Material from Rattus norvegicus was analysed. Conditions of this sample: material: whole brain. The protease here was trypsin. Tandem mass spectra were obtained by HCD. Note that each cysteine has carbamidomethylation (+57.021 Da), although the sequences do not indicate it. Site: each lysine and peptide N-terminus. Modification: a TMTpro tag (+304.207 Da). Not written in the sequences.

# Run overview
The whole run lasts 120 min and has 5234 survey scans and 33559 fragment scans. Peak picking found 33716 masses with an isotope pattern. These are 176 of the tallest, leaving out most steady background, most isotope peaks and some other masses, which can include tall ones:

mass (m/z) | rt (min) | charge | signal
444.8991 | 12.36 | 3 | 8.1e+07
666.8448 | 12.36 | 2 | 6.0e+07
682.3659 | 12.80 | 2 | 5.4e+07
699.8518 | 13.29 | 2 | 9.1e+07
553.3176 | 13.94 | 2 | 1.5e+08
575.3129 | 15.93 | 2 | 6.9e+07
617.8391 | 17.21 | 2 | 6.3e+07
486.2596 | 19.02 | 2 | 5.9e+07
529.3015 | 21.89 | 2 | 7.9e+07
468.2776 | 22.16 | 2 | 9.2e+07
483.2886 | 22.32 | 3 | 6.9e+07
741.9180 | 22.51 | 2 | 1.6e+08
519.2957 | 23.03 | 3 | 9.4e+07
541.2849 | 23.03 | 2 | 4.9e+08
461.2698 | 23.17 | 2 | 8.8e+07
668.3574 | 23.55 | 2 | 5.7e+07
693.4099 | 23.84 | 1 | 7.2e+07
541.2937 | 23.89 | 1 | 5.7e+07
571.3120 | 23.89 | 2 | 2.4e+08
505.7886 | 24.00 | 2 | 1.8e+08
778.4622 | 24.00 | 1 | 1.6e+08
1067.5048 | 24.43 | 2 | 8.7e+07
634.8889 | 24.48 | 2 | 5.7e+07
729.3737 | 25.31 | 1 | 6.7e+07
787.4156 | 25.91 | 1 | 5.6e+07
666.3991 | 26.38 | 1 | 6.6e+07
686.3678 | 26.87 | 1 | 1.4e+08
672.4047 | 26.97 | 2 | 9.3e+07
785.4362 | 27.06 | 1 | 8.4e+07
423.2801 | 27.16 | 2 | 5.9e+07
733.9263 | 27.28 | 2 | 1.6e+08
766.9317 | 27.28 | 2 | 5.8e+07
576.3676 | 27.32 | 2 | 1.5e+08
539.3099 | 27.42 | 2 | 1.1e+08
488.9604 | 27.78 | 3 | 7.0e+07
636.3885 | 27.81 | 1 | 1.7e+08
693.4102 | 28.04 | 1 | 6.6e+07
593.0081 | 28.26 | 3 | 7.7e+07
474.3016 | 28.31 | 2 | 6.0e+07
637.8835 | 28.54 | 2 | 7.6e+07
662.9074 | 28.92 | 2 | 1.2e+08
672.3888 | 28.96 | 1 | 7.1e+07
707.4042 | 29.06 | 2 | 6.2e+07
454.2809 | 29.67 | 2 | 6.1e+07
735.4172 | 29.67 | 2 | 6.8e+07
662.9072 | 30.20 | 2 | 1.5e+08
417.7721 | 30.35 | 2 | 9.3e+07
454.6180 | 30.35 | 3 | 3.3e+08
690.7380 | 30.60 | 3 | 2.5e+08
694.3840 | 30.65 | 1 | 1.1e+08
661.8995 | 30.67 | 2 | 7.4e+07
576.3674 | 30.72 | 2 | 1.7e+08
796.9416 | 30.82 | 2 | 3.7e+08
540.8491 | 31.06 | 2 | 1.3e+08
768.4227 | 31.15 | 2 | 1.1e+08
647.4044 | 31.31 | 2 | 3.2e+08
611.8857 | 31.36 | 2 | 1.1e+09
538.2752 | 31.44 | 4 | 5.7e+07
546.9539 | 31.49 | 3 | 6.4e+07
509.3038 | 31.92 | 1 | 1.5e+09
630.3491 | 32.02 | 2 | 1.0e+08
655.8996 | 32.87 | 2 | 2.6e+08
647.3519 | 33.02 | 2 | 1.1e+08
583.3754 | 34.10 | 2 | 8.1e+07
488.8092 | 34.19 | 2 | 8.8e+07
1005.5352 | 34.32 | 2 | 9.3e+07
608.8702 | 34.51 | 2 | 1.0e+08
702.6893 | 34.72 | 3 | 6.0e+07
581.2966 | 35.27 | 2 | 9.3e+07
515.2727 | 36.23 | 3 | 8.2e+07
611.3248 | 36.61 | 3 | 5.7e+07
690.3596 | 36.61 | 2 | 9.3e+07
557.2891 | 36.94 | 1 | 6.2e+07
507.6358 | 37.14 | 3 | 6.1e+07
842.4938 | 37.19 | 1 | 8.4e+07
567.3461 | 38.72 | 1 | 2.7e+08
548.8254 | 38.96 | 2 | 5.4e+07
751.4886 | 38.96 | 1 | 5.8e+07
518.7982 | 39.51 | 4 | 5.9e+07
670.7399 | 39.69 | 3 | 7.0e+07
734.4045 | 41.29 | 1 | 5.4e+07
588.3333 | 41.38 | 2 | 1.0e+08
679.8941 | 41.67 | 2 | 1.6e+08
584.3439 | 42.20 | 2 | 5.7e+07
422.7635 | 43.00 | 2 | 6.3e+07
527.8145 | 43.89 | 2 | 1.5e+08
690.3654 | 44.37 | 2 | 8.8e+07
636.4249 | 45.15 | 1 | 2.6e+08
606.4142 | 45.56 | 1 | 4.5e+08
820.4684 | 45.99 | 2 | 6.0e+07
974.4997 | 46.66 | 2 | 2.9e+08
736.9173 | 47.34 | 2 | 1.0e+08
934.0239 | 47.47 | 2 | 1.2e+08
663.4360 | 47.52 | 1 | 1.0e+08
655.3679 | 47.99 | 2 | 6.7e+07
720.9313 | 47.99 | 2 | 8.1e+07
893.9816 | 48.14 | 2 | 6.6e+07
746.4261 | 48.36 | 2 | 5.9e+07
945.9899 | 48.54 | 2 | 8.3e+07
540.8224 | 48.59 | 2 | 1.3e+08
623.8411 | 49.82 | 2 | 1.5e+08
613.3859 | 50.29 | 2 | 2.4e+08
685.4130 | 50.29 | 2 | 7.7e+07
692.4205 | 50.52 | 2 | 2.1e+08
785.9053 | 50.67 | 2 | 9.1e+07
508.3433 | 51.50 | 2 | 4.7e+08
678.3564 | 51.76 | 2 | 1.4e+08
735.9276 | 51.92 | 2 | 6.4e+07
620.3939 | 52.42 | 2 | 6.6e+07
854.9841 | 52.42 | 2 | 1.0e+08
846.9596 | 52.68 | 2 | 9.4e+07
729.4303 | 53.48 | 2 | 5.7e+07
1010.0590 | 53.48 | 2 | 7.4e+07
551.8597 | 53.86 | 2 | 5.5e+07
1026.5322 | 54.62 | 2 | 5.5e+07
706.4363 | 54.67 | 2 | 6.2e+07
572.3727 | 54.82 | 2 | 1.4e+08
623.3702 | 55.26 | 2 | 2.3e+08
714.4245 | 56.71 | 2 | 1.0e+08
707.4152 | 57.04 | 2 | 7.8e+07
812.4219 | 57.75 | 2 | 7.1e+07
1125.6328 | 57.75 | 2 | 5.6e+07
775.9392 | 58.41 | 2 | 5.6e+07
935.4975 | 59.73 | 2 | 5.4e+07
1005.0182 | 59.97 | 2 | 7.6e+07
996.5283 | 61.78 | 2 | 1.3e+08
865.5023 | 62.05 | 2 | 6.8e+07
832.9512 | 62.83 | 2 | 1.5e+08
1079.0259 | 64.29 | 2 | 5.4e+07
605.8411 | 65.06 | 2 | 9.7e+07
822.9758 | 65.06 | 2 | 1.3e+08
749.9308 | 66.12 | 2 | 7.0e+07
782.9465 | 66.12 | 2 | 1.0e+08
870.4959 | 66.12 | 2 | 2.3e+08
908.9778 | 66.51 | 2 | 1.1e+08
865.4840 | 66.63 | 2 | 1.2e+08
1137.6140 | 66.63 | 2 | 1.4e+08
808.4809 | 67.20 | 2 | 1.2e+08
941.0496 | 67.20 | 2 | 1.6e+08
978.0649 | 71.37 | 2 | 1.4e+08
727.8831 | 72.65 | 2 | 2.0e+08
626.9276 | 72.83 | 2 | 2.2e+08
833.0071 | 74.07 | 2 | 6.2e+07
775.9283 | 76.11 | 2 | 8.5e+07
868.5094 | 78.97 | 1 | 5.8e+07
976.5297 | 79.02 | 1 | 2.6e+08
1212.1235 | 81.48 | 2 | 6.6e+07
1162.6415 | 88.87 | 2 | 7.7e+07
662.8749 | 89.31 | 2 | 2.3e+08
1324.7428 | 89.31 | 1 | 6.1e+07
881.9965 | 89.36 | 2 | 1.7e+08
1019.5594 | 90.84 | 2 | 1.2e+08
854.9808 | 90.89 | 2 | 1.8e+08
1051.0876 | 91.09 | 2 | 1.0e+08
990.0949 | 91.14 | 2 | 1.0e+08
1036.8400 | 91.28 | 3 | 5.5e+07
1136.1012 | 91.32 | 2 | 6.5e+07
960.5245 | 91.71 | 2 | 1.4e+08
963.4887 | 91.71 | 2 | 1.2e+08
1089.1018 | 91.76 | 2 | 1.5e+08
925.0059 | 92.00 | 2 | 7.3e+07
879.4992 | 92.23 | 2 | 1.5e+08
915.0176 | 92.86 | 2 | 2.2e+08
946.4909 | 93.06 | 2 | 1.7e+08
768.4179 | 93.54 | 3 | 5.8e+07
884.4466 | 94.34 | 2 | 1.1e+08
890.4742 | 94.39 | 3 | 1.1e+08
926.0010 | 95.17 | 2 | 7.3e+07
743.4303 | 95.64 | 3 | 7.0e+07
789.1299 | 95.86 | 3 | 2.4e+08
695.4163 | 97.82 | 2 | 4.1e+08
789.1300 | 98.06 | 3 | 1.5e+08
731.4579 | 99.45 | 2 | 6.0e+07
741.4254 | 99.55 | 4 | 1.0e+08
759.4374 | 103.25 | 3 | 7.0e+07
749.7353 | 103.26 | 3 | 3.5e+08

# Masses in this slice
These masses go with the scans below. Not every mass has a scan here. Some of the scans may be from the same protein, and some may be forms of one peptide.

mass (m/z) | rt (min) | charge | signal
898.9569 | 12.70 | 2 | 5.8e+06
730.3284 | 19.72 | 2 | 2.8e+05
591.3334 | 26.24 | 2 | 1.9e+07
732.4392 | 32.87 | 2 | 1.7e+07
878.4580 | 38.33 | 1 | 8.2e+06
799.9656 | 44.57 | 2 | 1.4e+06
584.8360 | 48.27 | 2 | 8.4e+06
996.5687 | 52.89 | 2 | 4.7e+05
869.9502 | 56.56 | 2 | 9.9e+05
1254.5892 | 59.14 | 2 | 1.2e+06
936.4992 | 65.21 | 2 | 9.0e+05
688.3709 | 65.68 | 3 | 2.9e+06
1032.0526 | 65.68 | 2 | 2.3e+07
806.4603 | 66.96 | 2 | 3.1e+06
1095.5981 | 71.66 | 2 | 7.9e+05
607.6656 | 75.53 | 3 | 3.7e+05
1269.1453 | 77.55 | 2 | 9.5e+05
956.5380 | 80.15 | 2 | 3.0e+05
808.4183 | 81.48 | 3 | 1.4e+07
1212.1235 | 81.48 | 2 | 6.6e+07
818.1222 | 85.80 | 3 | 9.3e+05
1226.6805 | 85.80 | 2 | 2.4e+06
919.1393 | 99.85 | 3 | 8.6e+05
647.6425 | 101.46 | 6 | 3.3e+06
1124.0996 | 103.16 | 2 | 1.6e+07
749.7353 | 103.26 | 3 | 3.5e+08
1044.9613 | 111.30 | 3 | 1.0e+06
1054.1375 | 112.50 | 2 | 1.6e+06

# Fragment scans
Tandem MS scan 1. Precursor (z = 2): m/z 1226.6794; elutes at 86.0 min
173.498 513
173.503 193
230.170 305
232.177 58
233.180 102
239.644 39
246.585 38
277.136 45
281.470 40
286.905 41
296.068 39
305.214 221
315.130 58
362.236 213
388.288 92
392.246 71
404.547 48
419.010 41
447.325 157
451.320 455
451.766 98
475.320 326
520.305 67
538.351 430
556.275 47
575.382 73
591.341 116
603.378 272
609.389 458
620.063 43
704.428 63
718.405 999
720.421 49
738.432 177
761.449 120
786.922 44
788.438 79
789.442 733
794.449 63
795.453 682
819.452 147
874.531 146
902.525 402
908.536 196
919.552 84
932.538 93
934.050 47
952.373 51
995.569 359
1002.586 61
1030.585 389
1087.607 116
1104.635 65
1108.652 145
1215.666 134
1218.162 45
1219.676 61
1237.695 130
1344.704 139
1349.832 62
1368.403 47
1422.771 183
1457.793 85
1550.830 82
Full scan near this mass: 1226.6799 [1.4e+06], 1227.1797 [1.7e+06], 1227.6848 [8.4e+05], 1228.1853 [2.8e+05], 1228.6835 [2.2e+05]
Rank 1: GLQDALQGQELSLGEASK
Certainty: 99%
Fragment assignments: 305.214 = intact tag, 315.130 = int. QDA, 362.236 = b1, 447.325 = a2, 451.320 = y1, 475.320 = b2, 538.351 = y2, 575.382 = a3, 603.378 = b3, 609.389 = y3, 718.405 = b4, 720.421 = y4-H2O, 738.432 = y4, 761.449 = a5, 789.442 = b5, 795.453 = y5, 874.531 = a6, 902.525 = b6, 908.536 = y6, 995.569 = y7, 1002.586 = a7, 1030.585 = b7, 1087.607 = b8, 1108.652 = y8, 1215.666 = b9, 1218.162 = precursor-NH3^2+, 1219.676 = y9-H2O, 1237.695 = y9, 1344.704 = b10, 1422.771 = y11, 1457.793 = b11, 1550.830 = y12

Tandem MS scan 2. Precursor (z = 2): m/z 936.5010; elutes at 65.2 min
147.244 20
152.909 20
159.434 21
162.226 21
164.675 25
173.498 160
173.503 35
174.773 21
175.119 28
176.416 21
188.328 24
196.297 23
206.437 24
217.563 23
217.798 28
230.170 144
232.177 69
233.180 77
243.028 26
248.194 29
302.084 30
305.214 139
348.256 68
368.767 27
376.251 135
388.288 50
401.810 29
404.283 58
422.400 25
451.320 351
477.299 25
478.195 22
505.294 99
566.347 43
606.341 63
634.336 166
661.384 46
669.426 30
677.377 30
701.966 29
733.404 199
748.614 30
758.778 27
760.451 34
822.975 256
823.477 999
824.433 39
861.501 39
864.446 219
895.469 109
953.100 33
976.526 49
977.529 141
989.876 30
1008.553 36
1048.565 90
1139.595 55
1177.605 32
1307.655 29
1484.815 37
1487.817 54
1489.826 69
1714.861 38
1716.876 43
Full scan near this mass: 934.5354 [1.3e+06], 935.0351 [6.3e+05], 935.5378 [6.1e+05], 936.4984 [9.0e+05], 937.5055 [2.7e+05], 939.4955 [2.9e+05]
Rank 1: AEEVMLAEEDK
Certainty: 99%
Fragment assignments: 305.214 = intact tag, 348.256 = a1, 376.251 = b1, 451.320 = y1, 477.299 = a2, 505.294 = b2, 566.347 = y2, 606.341 = a3, 634.336 = b3, 677.377 = y3-H2O, 733.404 = b4, 824.433 = y4, 864.446 = b5, 895.469 = y5, 977.529 = b6, 1008.553 = y6, 1048.565 = b7, 1139.595 = y7, 1177.605 = b8

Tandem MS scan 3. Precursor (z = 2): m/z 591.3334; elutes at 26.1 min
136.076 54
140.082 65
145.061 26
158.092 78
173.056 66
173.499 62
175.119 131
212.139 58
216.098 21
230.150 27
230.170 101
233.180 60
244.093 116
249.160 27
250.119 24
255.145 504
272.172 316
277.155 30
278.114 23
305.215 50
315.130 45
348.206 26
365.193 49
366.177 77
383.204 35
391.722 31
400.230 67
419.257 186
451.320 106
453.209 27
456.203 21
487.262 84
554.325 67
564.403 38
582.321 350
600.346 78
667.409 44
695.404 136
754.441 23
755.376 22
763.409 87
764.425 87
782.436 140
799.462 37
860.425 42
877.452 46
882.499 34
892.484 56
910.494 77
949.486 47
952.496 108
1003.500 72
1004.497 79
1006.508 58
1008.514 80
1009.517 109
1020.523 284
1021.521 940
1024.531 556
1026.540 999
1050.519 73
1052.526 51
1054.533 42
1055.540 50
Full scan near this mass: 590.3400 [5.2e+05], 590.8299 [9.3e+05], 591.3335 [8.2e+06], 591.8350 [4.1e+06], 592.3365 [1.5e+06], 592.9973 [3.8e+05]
Rank 1: NYLSQPR
Certainty: 99%
Fragment assignments: 136.076 = imm. Y, 158.092 = y1-NH3, 175.119 = y1, 255.145 = y2-NH3, 272.172 = y2, 305.215 = intact tag, 383.204 = y3-NH3, 400.230 = y3, 419.257 = b1, 487.262 = y4, 554.325 = a2, 582.321 = b2, 600.346 = y5, 667.409 = a3, 695.404 = b3, 754.441 = a4, 763.409 = y6, 764.425 = b4-H2O, 782.436 = b4, 882.499 = a5, 892.484 = b5-H2O, 910.494 = b5

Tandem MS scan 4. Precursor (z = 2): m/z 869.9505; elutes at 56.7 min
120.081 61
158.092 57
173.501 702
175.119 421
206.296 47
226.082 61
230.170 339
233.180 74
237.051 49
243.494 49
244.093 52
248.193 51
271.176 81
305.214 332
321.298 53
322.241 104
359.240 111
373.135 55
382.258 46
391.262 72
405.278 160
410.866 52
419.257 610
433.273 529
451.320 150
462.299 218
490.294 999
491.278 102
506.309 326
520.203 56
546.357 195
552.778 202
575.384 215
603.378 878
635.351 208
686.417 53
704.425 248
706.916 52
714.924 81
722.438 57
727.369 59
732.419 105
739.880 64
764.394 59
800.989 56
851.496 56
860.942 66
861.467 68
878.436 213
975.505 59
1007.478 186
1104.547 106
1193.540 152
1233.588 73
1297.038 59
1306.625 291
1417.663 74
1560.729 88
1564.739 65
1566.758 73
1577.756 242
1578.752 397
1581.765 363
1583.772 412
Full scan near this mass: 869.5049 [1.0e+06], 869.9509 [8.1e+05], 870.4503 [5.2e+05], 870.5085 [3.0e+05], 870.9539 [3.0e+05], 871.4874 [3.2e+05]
Rank 1: QLGEENEEFALR
Certainty: 99%
Fragment assignments: 120.081 = imm. F, 158.092 = y1-NH3, 175.119 = y1, 271.176 = y2-NH3, 305.214 = intact tag, 359.240 = y3, 373.135 = int. EEN, 405.278 = a1, 433.273 = b1, 506.309 = y4, 520.203 = int. NEEF, 546.357 = b2, 575.384 = a3, 603.378 = b3, 635.351 = y5, 704.425 = a4, 732.419 = b4, 764.394 = y6, 860.942 = precursor-H2O^2+, 861.467 = b5, 878.436 = y7, 975.505 = b6, 1007.478 = y8, 1104.547 = b7, 1193.540 = y10, 1233.588 = b8, 1306.625 = y11

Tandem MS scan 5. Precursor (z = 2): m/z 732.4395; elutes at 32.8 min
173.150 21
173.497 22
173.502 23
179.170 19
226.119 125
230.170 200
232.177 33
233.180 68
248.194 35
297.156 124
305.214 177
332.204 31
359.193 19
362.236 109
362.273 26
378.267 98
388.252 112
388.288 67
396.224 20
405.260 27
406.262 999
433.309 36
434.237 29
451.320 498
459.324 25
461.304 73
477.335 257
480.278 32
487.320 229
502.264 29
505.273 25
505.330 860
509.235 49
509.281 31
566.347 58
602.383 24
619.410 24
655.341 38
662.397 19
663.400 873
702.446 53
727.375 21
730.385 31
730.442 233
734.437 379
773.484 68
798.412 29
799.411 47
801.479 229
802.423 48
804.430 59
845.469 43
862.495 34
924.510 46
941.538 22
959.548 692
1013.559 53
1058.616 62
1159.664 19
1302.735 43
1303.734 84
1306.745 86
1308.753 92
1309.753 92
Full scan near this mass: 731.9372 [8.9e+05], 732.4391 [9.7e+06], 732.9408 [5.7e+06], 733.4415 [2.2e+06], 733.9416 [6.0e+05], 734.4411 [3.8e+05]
Rank 1: TVPQAPDK
Certainty: 99%
Fragment assignments: 226.119 = int. PQ, 297.156 = int. PQA, 305.214 = intact tag, 378.267 = a1, 396.224 = int. VPQA, 406.262 = b1, 433.309 = y1-H2O, 451.320 = y1, 477.335 = a2, 480.278 = y6^2+, 487.320 = b2-H2O, 505.330 = b2, 509.235 = int. PQAPD, 566.347 = y2, 602.383 = b3, 663.400 = y3, 702.446 = a4, 730.442 = b4, 734.437 = y4, 773.484 = a5, 801.479 = b5, 845.469 = y5-NH3, 862.495 = y5, 941.538 = y6-H2O, 959.548 = y6, 1013.559 = b7, 1058.616 = y7

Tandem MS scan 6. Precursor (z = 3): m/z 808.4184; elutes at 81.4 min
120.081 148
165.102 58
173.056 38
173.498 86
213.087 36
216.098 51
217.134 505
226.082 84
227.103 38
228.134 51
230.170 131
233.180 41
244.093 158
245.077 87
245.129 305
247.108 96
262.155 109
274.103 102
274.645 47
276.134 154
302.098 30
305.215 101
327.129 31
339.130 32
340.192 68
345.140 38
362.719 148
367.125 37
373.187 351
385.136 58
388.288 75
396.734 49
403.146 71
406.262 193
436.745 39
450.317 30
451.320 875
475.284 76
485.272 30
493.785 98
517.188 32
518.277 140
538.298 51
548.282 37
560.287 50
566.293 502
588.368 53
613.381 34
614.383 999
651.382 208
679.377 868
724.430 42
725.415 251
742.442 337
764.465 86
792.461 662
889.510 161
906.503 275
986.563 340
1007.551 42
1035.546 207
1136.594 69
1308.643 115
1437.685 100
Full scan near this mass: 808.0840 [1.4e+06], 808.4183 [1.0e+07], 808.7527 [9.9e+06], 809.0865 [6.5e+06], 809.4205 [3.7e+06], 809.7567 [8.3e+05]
Rank 1: TCLLNETGDEPFQYK
Certainty: 99%
Fragment assignments: 120.081 = imm. F, 173.056 = int. GD, 216.098 = int. NE-CO, 217.134 = int. PF-CO, 226.082 = int. NE-H2O, 227.103 = int. EP, 228.134 = int. LN, 244.093 = int. NE, 245.077 = int. DE, 245.129 = int. PF, 274.103 = int. TGD, 276.134 = int. FQ, 302.098 = int. GDE, 305.215 = intact tag, 327.129 = int. NET-H2O, 345.140 = int. NET, 373.187 = int. PFQ, 403.146 = int. ETGD, 406.262 = b1, 436.745 = y4-NH3^2+, 451.320 = y1, 485.272 = y5-NH3^2+, 493.785 = y5^2+, 538.298 = a2, 548.282 = b2-H2O, 566.293 = b2, 614.383 = y2, 651.382 = a3, 679.377 = b3, 724.430 = y3-H2O, 725.415 = y3-NH3, 742.442 = y3, 764.465 = a4, 792.461 = b4, 889.510 = y4, 906.503 = b5, 986.563 = y5, 1007.551 = a6, 1035.546 = b6, 1136.594 = b7, 1308.643 = b9, 1437.685 = b10

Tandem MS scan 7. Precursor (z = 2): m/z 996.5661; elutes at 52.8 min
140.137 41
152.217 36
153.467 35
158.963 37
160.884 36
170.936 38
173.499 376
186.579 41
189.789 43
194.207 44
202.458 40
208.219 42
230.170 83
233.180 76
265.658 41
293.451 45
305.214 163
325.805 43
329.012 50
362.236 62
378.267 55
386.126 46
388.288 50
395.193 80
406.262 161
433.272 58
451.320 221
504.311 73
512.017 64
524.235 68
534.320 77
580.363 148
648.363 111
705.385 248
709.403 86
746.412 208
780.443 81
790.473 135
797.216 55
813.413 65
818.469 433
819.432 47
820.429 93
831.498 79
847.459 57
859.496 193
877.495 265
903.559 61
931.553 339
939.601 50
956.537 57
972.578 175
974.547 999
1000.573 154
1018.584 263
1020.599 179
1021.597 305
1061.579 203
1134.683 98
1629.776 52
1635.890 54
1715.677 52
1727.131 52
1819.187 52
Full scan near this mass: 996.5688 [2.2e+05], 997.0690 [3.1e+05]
Rank 1: TQNGLLSPPAEEK
Certainty: 99%
Fragment assignments: 305.214 = intact tag, 378.267 = a1, 395.193 = int. PPAE, 406.262 = b1, 451.320 = y1, 524.235 = int. PPAEE, 534.320 = b2, 580.363 = y2, 648.363 = b3, 705.385 = b4, 709.403 = y3, 780.443 = y4, 790.473 = a5, 818.469 = b5, 877.495 = y5, 903.559 = a6, 931.553 = b6, 956.537 = y6-H2O, 974.547 = y6, 1000.573 = b7-H2O, 1018.584 = b7, 1061.579 = y7

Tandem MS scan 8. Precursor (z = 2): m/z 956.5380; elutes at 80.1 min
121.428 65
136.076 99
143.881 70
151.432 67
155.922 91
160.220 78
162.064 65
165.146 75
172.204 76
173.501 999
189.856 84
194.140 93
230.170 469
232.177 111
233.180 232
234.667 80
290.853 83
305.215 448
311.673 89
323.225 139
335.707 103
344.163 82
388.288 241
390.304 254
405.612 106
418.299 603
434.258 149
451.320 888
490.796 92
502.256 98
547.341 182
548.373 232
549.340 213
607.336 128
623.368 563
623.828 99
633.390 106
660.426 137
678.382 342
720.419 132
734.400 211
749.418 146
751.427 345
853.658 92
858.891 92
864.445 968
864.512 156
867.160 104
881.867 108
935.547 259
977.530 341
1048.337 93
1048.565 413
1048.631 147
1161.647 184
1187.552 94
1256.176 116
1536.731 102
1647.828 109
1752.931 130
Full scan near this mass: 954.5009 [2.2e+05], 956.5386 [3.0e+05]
Rank 1: LMEADIAIQGDK
Certainty: 99%
Fragment assignments: 305.215 = intact tag, 390.304 = a1, 418.299 = b1, 451.320 = y1, 549.340 = b2, 623.368 = y3, 678.382 = b3, 734.400 = y4-NH3, 749.418 = b4, 751.427 = y4, 864.445 = b5, 864.512 = y5, 935.547 = y6, 977.530 = b6, 1048.565 = b7, 1048.631 = y7, 1161.647 = b8

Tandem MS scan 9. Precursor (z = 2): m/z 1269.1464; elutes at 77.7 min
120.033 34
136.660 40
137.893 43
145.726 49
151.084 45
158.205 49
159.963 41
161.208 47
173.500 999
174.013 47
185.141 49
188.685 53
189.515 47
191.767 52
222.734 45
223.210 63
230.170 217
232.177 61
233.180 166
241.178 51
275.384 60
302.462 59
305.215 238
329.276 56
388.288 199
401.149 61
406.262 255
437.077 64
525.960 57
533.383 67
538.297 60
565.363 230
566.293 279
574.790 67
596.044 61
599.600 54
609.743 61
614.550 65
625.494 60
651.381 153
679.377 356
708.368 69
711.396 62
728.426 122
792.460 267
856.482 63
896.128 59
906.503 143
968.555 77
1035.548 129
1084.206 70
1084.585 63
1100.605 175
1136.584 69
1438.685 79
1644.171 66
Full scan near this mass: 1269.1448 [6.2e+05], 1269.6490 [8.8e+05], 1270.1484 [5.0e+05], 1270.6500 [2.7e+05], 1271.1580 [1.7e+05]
Relative to scan 6, the neutral mass is about 114.04 Da heavier. Shared peaks include that scan's b1, b2, b3, b4, b5, b6 and b7. Moved by the same mass: that scan's y1 to 565.363 (y2 here), y2 to 728.426 (y3 here), y3 to 856.482 (y4 here), y5 to 1100.605 (y6 here).
Rank 1: TCLLNETGDEPFQYKN
Certainty: 99%
Fragment assignments: 305.215 = intact tag, 406.262 = b1, 538.297 = a2, 565.363 = y2, 566.293 = b2, 651.381 = a3, 679.377 = b3, 711.396 = y3-NH3, 728.426 = y3, 792.460 = b4, 856.482 = y4, 906.503 = b5, 968.555 = int. PFQYK, 1035.548 = b6, 1100.605 = y6, 1136.584 = b7

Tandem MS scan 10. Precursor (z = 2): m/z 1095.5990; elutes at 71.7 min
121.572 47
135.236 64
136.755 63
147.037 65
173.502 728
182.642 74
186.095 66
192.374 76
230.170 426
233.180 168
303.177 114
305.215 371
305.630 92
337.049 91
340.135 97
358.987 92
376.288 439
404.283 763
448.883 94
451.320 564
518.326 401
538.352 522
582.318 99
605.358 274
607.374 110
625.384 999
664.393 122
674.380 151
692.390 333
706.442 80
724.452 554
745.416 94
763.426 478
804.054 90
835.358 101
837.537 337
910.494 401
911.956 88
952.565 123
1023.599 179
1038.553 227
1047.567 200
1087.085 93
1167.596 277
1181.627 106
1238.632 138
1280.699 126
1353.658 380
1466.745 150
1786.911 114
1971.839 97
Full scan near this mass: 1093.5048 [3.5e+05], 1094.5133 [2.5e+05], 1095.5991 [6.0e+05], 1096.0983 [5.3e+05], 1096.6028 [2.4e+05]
Rank 1: VNSSAFQEADIVSSK
Certainty: 99%
Fragment assignments: 305.215 = intact tag, 376.288 = a1, 404.283 = b1, 451.320 = y1, 518.326 = b2, 538.352 = y2, 605.358 = b3, 607.374 = y3-H2O, 625.384 = y3, 664.393 = a4, 674.380 = b4-H2O, 692.390 = b4, 706.442 = y4-H2O, 724.452 = y4, 745.416 = b5-H2O, 763.426 = b5, 837.537 = y5, 910.494 = b6, 952.565 = y6, 1023.599 = y7, 1038.553 = b7, 1087.085 = precursor-NH3^2+, 1167.596 = b8, 1238.632 = b9, 1280.699 = y9, 1353.658 = b10, 1466.745 = b11, 1786.911 = y14

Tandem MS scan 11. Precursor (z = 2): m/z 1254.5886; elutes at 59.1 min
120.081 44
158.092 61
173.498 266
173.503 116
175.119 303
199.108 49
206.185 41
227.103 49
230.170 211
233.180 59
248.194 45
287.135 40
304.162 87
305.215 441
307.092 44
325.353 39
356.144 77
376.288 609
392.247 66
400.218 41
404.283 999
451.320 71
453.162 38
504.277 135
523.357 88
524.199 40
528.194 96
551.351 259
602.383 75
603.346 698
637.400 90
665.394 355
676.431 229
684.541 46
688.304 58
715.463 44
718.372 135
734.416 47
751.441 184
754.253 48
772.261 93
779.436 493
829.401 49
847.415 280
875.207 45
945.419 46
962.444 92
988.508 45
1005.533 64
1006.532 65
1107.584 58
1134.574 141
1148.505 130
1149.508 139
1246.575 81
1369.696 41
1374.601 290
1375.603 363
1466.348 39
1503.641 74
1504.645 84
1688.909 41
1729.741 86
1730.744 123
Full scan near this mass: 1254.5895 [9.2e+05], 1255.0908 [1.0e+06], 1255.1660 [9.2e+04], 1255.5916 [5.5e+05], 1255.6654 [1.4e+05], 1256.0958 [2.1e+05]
Rank 1: VFNNPEEPEGEDEDVSLER
Certainty: 99%
Fragment assignments: 120.081 = imm. F, 158.092 = y1-NH3, 175.119 = y1, 199.108 = int. PE-CO, 227.103 = int. PE, 287.135 = y2-NH3, 304.162 = y2, 305.215 = intact tag, 356.144 = int. PEE, 376.288 = a1, 400.218 = y3-NH3, 404.283 = b1, 504.277 = y4, 523.357 = a2, 528.194 = int. PEGED, 551.351 = b2, 603.346 = y5, 637.400 = a3, 665.394 = b3, 718.372 = y6, 751.441 = a4, 779.436 = b4, 829.401 = y7-H2O, 847.415 = y7, 945.419 = y8-NH3, 962.444 = y8, 988.508 = b6-NH3, 1005.533 = b6, 1006.532 = b6 M+1, 1134.574 = b7, 1148.505 = y10, 1149.508 = y10 M+1, 1374.601 = y12, 1375.603 = y12 M+1, 1503.641 = y13, 1504.645 = y13 M+1, 1729.741 = y15, 1730.744 = y15 M+1

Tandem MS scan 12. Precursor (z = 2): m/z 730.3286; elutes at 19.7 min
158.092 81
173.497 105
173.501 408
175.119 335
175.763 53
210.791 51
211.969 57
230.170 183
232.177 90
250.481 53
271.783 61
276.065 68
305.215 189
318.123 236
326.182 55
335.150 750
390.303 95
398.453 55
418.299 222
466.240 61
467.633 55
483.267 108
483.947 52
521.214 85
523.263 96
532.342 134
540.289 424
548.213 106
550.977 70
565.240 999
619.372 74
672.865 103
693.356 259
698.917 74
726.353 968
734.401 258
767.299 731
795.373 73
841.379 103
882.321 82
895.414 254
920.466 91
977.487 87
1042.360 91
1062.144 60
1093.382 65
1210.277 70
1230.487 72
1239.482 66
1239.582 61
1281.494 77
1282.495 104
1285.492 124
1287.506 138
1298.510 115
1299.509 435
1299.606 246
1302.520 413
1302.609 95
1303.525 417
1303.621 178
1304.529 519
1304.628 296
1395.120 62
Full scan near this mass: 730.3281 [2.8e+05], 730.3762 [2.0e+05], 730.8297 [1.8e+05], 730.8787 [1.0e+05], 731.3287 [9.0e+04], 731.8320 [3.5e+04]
Rank 1: LCDSDTECR
Certainty: 99%
Fragment assignments: 158.092 = y1-NH3, 175.119 = y1, 305.215 = intact tag, 318.123 = y2-NH3, 335.150 = y2, 390.303 = a1, 418.299 = b1, 548.213 = y4-NH3, 565.240 = y4, 693.356 = b3, 767.299 = y6, 882.321 = y7, 895.414 = b5, 1042.360 = y8
Likely co-fragmented peptide: GGLSDGEGPPGGR [z=2] - 483.267 = y5, 532.342 = b3, 540.289 = y6, 619.372 = b4, 726.353 = y8, 734.401 = b5, 841.379 = y9, 920.466 = b7, 977.487 = b8

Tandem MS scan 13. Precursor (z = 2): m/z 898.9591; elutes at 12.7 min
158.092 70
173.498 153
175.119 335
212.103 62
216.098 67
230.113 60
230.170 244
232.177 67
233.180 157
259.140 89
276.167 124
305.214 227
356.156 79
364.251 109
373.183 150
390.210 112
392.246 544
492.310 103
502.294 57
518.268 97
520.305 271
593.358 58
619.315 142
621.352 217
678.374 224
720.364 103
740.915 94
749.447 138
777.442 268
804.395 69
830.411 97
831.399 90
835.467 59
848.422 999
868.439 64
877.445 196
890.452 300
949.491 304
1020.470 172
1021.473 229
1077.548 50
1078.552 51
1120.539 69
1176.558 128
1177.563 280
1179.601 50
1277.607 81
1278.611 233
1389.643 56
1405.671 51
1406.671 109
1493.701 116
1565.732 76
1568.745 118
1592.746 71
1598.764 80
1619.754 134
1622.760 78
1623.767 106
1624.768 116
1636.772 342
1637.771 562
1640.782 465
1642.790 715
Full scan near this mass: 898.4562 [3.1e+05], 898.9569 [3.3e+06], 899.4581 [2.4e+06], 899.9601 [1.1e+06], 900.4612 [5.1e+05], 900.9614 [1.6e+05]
Rank 1: SQTGVGDQTTQNTR
Certainty: 99%
Fragment assignments: 158.092 = y1-NH3, 175.119 = y1, 212.103 = int. QT-H2O, 216.098 = int. NT, 230.113 = int. QT, 259.140 = y2-NH3, 276.167 = y2, 305.214 = intact tag, 364.251 = a1, 373.183 = y3-NH3, 390.210 = y3, 392.246 = b1, 492.310 = a2, 502.294 = b2-H2O, 518.268 = y4, 520.305 = b2, 593.358 = a3, 619.315 = y5, 621.352 = b3, 678.374 = b4, 720.364 = y6, 749.447 = a5, 777.442 = b5, 830.411 = y7-H2O, 831.399 = y7-NH3, 848.422 = y7, 949.491 = b7, 1020.470 = y9, 1077.548 = b8, 1078.552 = b8 M+1, 1176.558 = y11, 1277.607 = y12, 1405.671 = y13

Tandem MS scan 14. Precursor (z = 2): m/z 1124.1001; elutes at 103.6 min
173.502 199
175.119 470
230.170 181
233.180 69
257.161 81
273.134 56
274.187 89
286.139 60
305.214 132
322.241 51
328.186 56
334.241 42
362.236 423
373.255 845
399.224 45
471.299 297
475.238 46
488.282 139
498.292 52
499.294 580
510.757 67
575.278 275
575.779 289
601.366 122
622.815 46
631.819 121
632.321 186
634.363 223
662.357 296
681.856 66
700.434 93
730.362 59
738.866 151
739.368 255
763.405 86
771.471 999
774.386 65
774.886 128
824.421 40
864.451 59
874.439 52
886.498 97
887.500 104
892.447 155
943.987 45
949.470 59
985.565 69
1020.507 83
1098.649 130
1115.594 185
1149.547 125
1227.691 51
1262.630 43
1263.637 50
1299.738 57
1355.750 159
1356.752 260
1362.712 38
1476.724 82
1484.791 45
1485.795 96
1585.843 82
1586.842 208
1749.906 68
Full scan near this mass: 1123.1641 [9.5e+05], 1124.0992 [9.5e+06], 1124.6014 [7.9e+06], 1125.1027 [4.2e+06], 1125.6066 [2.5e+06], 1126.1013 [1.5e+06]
Rank 1: GHYTEGAELVDAVLDVVR
Certainty: 99%
Fragment assignments: 175.119 = y1, 257.161 = y2-NH3, 274.187 = y2, 286.139 = int. VDA, 305.214 = intact tag, 328.186 = int. LVD, 334.241 = a1, 362.236 = b1, 373.255 = y3, 399.224 = int. LVDA, 471.299 = a2, 488.282 = y4, 499.294 = b2, 601.366 = y5, 622.815 = b9-H2O^2+, 631.819 = b9^2+, 632.321 = b9^2+ M+1, 634.363 = a3, 662.357 = b3, 700.434 = y6, 738.866 = b11^2+, 739.368 = b11^2+ M+1, 763.405 = b4, 771.471 = y7, 774.386 = b12^2+, 864.451 = a5, 874.439 = b5-H2O, 886.498 = y8, 887.500 = y8 M+1, 892.447 = b5, 949.470 = b6, 985.565 = y9, 1020.507 = b7, 1098.649 = y10, 1115.594 = precursor-NH3^2+, 1149.547 = b8, 1227.691 = y11, 1262.630 = b9, 1263.637 = b9 M+1, 1355.750 = y13, 1356.752 = y13 M+1, 1476.724 = b11, 1484.791 = y14, 1585.843 = y15

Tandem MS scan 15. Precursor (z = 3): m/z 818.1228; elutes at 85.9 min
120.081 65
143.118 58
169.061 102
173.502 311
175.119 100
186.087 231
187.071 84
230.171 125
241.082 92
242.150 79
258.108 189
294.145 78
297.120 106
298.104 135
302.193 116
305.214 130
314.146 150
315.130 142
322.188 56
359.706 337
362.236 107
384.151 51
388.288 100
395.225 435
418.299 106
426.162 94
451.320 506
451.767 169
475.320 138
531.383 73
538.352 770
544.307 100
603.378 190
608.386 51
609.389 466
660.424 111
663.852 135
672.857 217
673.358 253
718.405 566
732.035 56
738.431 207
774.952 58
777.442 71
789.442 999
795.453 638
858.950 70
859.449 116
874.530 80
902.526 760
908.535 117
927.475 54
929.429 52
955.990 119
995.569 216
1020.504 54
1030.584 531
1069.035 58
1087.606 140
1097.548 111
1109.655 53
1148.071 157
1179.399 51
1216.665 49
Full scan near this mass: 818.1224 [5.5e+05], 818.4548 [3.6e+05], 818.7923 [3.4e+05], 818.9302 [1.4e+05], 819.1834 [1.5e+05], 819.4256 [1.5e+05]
Same neutral mass as scan 1, in a different charge state and at about the same time. Recurring here: that scan's b8, y1, y2, y3, y4, y5, y6 and y7.
Rank 1: GLQDALQGQELSLGEASK
Certainty: 99%
Fragment assignments: 186.087 = int. QG, 187.071 = int. DA, 242.150 = int. LQ, 258.108 = int. QE, 305.214 = intact tag, 314.146 = int. QGQ, 315.130 = int. QDA, 362.236 = b1, 451.320 = y1, 475.320 = b2, 538.352 = y2, 603.378 = b3, 609.389 = y3, 718.405 = b4, 738.431 = y4, 777.442 = y5-H2O, 789.442 = b5, 795.453 = y5, 874.530 = a6, 902.526 = b6, 908.535 = y6, 995.569 = y7, 1030.584 = b7, 1087.606 = b8

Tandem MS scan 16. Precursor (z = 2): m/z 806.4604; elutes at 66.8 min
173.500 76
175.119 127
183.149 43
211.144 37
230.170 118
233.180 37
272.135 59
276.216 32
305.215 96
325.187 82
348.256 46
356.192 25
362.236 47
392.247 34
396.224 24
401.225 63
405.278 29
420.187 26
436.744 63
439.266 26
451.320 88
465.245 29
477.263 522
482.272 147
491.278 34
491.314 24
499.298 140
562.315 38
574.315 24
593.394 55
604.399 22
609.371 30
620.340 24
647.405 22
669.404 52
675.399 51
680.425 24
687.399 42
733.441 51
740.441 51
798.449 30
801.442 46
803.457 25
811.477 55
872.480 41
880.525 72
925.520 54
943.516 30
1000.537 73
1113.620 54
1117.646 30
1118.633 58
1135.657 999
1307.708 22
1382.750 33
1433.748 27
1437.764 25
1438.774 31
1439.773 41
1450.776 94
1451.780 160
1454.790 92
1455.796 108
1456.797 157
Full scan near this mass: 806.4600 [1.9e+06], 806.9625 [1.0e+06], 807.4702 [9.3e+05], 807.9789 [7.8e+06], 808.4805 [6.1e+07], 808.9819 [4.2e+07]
Rank 1: GDPLNAAGLPLNR
Certainty: 99%
Fragment assignments: 175.119 = y1, 183.149 = int. PL-CO, 211.144 = int. PL, 272.135 = y2-NH3, 305.215 = intact tag, 325.187 = int. PLN, 362.236 = b1, 396.224 = int. PLNA, 477.263 = b2, 482.272 = y4-NH3, 499.298 = y4, 574.315 = b3, 669.404 = y6, 687.399 = b4, 740.441 = y7, 801.442 = b5, 811.477 = y8, 872.480 = b6, 925.520 = y9, 943.516 = b7, 1000.537 = b8, 1113.620 = b9, 1118.633 = y11-NH3, 1135.657 = y11

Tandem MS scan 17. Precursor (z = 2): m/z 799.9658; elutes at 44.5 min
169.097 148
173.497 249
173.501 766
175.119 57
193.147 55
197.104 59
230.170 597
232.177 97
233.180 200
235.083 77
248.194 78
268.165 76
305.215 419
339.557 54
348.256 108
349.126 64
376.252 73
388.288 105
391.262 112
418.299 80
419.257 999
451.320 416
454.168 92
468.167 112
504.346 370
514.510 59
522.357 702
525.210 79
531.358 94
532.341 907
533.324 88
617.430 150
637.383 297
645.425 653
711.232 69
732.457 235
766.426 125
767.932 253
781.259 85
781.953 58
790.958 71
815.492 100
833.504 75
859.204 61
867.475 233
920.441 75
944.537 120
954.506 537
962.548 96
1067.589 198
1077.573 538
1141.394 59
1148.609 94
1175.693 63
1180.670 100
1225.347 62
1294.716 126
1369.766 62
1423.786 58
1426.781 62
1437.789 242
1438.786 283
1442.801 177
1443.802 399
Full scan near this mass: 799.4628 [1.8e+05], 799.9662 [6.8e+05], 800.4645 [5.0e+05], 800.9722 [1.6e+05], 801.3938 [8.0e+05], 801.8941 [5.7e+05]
Rank 1: NIISTEDAK
Certainty: 99%
Fragment assignments: 305.215 = intact tag, 391.262 = a1, 419.257 = b1, 451.320 = y1, 504.346 = a2, 522.357 = y2, 532.341 = b2, 617.430 = a3, 637.383 = y3, 645.425 = b3, 732.457 = b4, 766.426 = y4, 790.958 = precursor-H2O^2+, 815.492 = b5-H2O, 833.504 = b5, 867.475 = y5, 944.537 = b6-H2O, 954.506 = y6, 962.548 = b6, 1067.589 = y7, 1077.573 = b7, 1148.609 = b8, 1180.670 = y8

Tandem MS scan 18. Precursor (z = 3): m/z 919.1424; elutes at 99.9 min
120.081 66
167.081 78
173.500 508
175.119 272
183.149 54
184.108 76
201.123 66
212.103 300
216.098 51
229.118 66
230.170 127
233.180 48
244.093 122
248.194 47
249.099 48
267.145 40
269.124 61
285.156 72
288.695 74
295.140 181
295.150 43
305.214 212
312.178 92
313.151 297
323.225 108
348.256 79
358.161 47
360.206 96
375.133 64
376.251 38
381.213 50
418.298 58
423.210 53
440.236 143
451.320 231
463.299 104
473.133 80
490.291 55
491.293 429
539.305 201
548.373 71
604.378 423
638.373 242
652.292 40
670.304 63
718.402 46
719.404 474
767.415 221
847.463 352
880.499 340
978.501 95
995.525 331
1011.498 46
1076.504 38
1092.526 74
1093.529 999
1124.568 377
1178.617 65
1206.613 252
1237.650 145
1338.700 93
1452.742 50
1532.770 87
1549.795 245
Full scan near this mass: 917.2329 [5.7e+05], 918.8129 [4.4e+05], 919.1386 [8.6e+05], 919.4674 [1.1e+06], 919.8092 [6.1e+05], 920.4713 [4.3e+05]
Rank 1: WLDQMDIPNTLEDLEVVQHR
Certainty: 99%
Fragment assignments: 175.119 = y1, 184.108 = int. PN-CO, 201.123 = int. LD-CO, 212.103 = int. PN, 216.098 = int. NT, 229.118 = int. LD, 244.093 = int. DQ, 295.140 = int. PNT-H2O, 295.150 = y2-NH3, 305.214 = intact tag, 312.178 = y2, 313.151 = int. PNT, 358.161 = int. LED, 375.133 = int. DQM, 423.210 = y3-NH3, 440.236 = y3, 463.299 = a1, 491.293 = b1, 539.305 = y4, 604.378 = b2, 638.373 = y5, 670.304 = int. PNTLED, 719.404 = b3, 767.415 = y6, 847.463 = b4, 880.499 = y7, 978.501 = b5, 995.525 = y8, 1093.529 = b6, 1124.568 = y9, 1178.617 = a7, 1206.613 = b7, 1237.650 = y10, 1338.700 = y11, 1452.742 = y12, 1532.770 = y13-NH3, 1549.795 = y13

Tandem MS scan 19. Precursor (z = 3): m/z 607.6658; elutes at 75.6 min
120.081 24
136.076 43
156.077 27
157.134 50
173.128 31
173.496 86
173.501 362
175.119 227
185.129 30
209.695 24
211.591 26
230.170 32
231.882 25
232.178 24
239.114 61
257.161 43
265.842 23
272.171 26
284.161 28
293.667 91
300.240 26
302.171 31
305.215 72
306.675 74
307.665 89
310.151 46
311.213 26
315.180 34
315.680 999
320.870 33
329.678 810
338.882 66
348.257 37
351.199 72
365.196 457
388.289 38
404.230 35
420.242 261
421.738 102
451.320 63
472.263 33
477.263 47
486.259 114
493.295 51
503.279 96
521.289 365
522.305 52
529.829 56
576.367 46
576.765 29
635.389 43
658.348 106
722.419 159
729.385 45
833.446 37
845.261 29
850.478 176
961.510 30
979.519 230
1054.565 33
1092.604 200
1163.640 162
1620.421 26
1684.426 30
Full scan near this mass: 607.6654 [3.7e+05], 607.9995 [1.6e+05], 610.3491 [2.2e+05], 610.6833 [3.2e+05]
Rank 1: DTHALEQSLTFVR
Certainty: 99%
Fragment assignments: 120.081 = imm. F, 157.134 = int. AL-CO, 175.119 = y1, 185.129 = int. AL, 239.114 = int. TH, 257.161 = y2-NH3, 284.161 = int. SLT-H2O, 302.171 = int. SLT, 305.215 = intact tag, 310.151 = int. THA, 329.678 = b3^2+, 365.196 = b4^2+, 404.230 = y3-NH3, 420.242 = b1, 421.738 = b5^2+, 486.259 = b6^2+, 493.295 = a2, 503.279 = b2-H2O, 521.289 = b2, 522.305 = y4, 635.389 = y5, 658.348 = b3, 722.419 = y6, 729.385 = b4, 833.446 = y7-NH3, 850.478 = y7, 961.510 = y8-H2O, 979.519 = y8, 1092.604 = y9, 1163.640 = y10

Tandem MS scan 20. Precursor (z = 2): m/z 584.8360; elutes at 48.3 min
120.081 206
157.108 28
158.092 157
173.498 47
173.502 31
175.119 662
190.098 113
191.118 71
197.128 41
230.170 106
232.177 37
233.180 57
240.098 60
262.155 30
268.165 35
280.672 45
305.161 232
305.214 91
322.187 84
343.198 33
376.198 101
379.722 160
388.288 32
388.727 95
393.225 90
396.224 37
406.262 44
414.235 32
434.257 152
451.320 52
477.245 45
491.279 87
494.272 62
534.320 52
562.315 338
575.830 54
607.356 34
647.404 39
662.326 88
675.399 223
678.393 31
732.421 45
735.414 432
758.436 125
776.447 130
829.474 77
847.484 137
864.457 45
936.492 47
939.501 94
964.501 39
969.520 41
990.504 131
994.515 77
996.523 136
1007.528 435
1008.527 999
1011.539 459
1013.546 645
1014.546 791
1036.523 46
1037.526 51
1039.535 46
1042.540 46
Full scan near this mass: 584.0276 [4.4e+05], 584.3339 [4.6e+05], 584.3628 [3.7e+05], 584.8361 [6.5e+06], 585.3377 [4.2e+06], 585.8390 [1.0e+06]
Rank 1: EGALTAFR
Certainty: 99%
Fragment assignments: 120.081 = imm. F, 157.108 = y1-H2O, 158.092 = y1-NH3, 175.119 = y1, 305.161 = y2-NH3, 305.214 = intact tag, 322.187 = y2, 343.198 = int. GALT, 376.198 = y3-NH3, 393.225 = y3, 406.262 = a1, 434.257 = b1, 477.245 = y4-NH3, 491.279 = b2, 494.272 = y4, 534.320 = a3, 562.315 = b3, 575.830 = precursor-H2O^2+, 607.356 = y5, 647.404 = a4, 675.399 = b4, 678.393 = y6, 735.414 = y7, 758.436 = b5-H2O, 776.447 = b5, 829.474 = b6-H2O, 847.484 = b6

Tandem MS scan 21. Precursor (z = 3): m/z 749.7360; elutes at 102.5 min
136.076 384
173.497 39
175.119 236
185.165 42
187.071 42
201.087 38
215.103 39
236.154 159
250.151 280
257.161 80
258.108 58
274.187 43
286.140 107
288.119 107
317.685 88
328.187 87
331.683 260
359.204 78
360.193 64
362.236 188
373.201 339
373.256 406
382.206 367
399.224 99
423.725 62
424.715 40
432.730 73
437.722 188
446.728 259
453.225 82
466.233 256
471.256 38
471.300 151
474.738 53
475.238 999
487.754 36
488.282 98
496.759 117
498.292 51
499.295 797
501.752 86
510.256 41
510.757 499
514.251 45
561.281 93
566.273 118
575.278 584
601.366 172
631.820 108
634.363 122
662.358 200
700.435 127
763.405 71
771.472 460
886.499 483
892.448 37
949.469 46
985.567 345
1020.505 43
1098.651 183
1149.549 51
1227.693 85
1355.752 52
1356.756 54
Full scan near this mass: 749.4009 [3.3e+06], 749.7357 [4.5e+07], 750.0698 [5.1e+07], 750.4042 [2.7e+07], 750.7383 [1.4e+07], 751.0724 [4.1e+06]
Same neutral mass as scan 14, at another charge. Recurring here: that scan's y5, y6, y7, y8, y9, y10, y11 and y13.
Rank 1: GHYTEGAELVDAVLDVVR
Certainty: 99%
Fragment assignments: 136.076 = imm. Y, 175.119 = y1, 187.071 = int. EG, 201.087 = int. AE, 215.103 = int. VD, 250.151 = b2^2+, 257.161 = y2-NH3, 258.108 = int. EGA, 274.187 = y2, 286.140 = int. VDA, 288.119 = int. TEG, 328.187 = int. LVD, 331.683 = b3^2+, 362.236 = b1, 373.201 = b4-H2O^2+, 373.256 = y3, 382.206 = b4^2+, 399.224 = int. LVDA, 437.722 = b5-H2O^2+, 446.728 = b5^2+, 466.233 = b6-H2O^2+, 471.256 = y4-NH3, 471.300 = a2, 475.238 = b6^2+, 488.282 = y4, 499.295 = b2, 501.752 = b7-H2O^2+, 510.757 = b7^2+, 566.273 = b8-H2O^2+, 575.278 = b8^2+, 601.366 = y5, 631.820 = b9^2+, 634.363 = a3, 662.358 = b3, 700.435 = y6, 763.405 = b4, 771.472 = y7, 886.499 = y8, 892.448 = b5, 949.469 = b6, 985.567 = y9, 1020.505 = b7, 1098.651 = y10, 1149.549 = b8, 1227.693 = y11, 1355.752 = y13, 1356.756 = y13 M+1

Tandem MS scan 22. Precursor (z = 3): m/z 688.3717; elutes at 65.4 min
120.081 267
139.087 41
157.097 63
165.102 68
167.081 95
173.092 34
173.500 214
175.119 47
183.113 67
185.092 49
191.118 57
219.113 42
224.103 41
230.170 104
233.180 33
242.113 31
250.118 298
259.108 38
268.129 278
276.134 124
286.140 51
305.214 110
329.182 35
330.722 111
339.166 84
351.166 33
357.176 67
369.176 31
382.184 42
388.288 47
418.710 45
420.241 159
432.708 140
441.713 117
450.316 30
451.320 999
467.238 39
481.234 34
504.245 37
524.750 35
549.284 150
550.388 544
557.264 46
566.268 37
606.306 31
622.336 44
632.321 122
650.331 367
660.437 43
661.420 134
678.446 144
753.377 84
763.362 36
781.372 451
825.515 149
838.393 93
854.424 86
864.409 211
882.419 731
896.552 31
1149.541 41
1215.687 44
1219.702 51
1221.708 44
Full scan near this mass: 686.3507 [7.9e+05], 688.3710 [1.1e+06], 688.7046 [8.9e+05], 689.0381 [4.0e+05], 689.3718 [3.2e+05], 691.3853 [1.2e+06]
Rank 1: DETMTPSTAFQVK
Certainty: 99%
Fragment assignments: 120.081 = imm. F, 157.097 = int. PS-CO, 167.081 = int. PS-H2O, 173.092 = int. TA, 185.092 = int. PS, 191.118 = int. AF-CO, 219.113 = int. AF, 268.129 = int. TPS-H2O, 276.134 = int. FQ, 286.140 = int. TPS, 305.214 = intact tag, 357.176 = int. PSTA, 420.241 = b1, 451.320 = y1, 504.245 = int. PSTAF, 549.284 = b2, 550.388 = y2, 622.336 = a3, 632.321 = b3-H2O, 650.331 = b3, 660.437 = y3-H2O, 661.420 = y3-NH3, 678.446 = y3, 753.377 = a4, 763.362 = b4-H2O, 781.372 = b4, 825.515 = y4, 854.424 = a5, 864.409 = b5-H2O, 882.419 = b5, 896.552 = y5, 1149.541 = b8-H2O

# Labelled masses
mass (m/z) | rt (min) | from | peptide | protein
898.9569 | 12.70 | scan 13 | SQTGVGDQTTQNTR | Exoc4
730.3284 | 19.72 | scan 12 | LCDSDTECR | Cacna1b
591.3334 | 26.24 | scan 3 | NYLSQPR | Atp6v1b2
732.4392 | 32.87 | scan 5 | TVPQAPDK | Gprin1
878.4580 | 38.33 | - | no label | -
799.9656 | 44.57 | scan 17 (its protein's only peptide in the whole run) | NIISTEDAK | C3h9orf78 (rests on one peptide)
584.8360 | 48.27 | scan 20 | EGALTAFR | Psmd6
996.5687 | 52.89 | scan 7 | TQNGLLSPPAEEK | Adcy9
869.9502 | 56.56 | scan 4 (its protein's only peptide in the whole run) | QLGEENEEFALR | Aup1 (rests on one peptide)
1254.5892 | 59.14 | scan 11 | VFNNPEEPEGEDEDVSLER | Abca8a
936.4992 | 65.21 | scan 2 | AEEVMLAEEDK | Cacna1b
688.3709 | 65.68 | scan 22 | DETMTPSTAFQVK | Cntn1
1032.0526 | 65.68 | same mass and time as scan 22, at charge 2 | DETMTPSTAFQVK | Cntn1
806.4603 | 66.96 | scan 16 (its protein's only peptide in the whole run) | GDPLNAAGLPLNR | Asmtl (rests on one peptide)
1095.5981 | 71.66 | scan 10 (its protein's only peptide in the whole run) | VNSSAFQEADIVSSK | Pcdh10 (rests on one peptide)
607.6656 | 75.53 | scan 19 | DTHALEQSLTFVR | a variant or close relative of Grm3
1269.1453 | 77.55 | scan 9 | TCLLNETGDEPFQYKN | Glul
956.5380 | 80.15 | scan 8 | LMEADIAIQGDK | Spectrin beta chain (A6HCB4)
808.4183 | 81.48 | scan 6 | TCLLNETGDEPFQYK | Glul
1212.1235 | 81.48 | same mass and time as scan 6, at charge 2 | TCLLNETGDEPFQYK | Glul
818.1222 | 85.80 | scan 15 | GLQDALQGQELSLGEASK | Spectrin beta chain (A6HCB4)
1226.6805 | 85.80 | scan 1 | GLQDALQGQELSLGEASK | Spectrin beta chain (A6HCB4)
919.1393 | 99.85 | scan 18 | WLDQMDIPNTLEDLEVVQHR | Spectrin beta chain (A6HCB4)
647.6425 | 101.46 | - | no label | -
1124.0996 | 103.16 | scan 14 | GHYTEGAELVDAVLDVVR | a variant or close relative of Tubb5
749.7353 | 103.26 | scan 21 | GHYTEGAELVDAVLDVVR | a variant or close relative of Tubb5
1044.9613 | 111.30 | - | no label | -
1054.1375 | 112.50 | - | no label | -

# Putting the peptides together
- Scans 1, 8, 15 and 18: 3 peptides of Spectrin beta chain (LOC314251, A6HCB4). These scans cover residues 572-583, 870-889 and 1045-1062 of its 2347 residues.
- Scans 2 and 12: 2 peptides of Voltage-dependent N-type calcium channel subunit alpha-1B (Cacna1b, Q02294). These scans cover residues 276-284 and 395-405 of its 2336 residues.
- Scans 6 and 9: 2 peptides of Glutamine synthetase (Glul, P09606). These scans cover residues 358-373 of its 373 residues.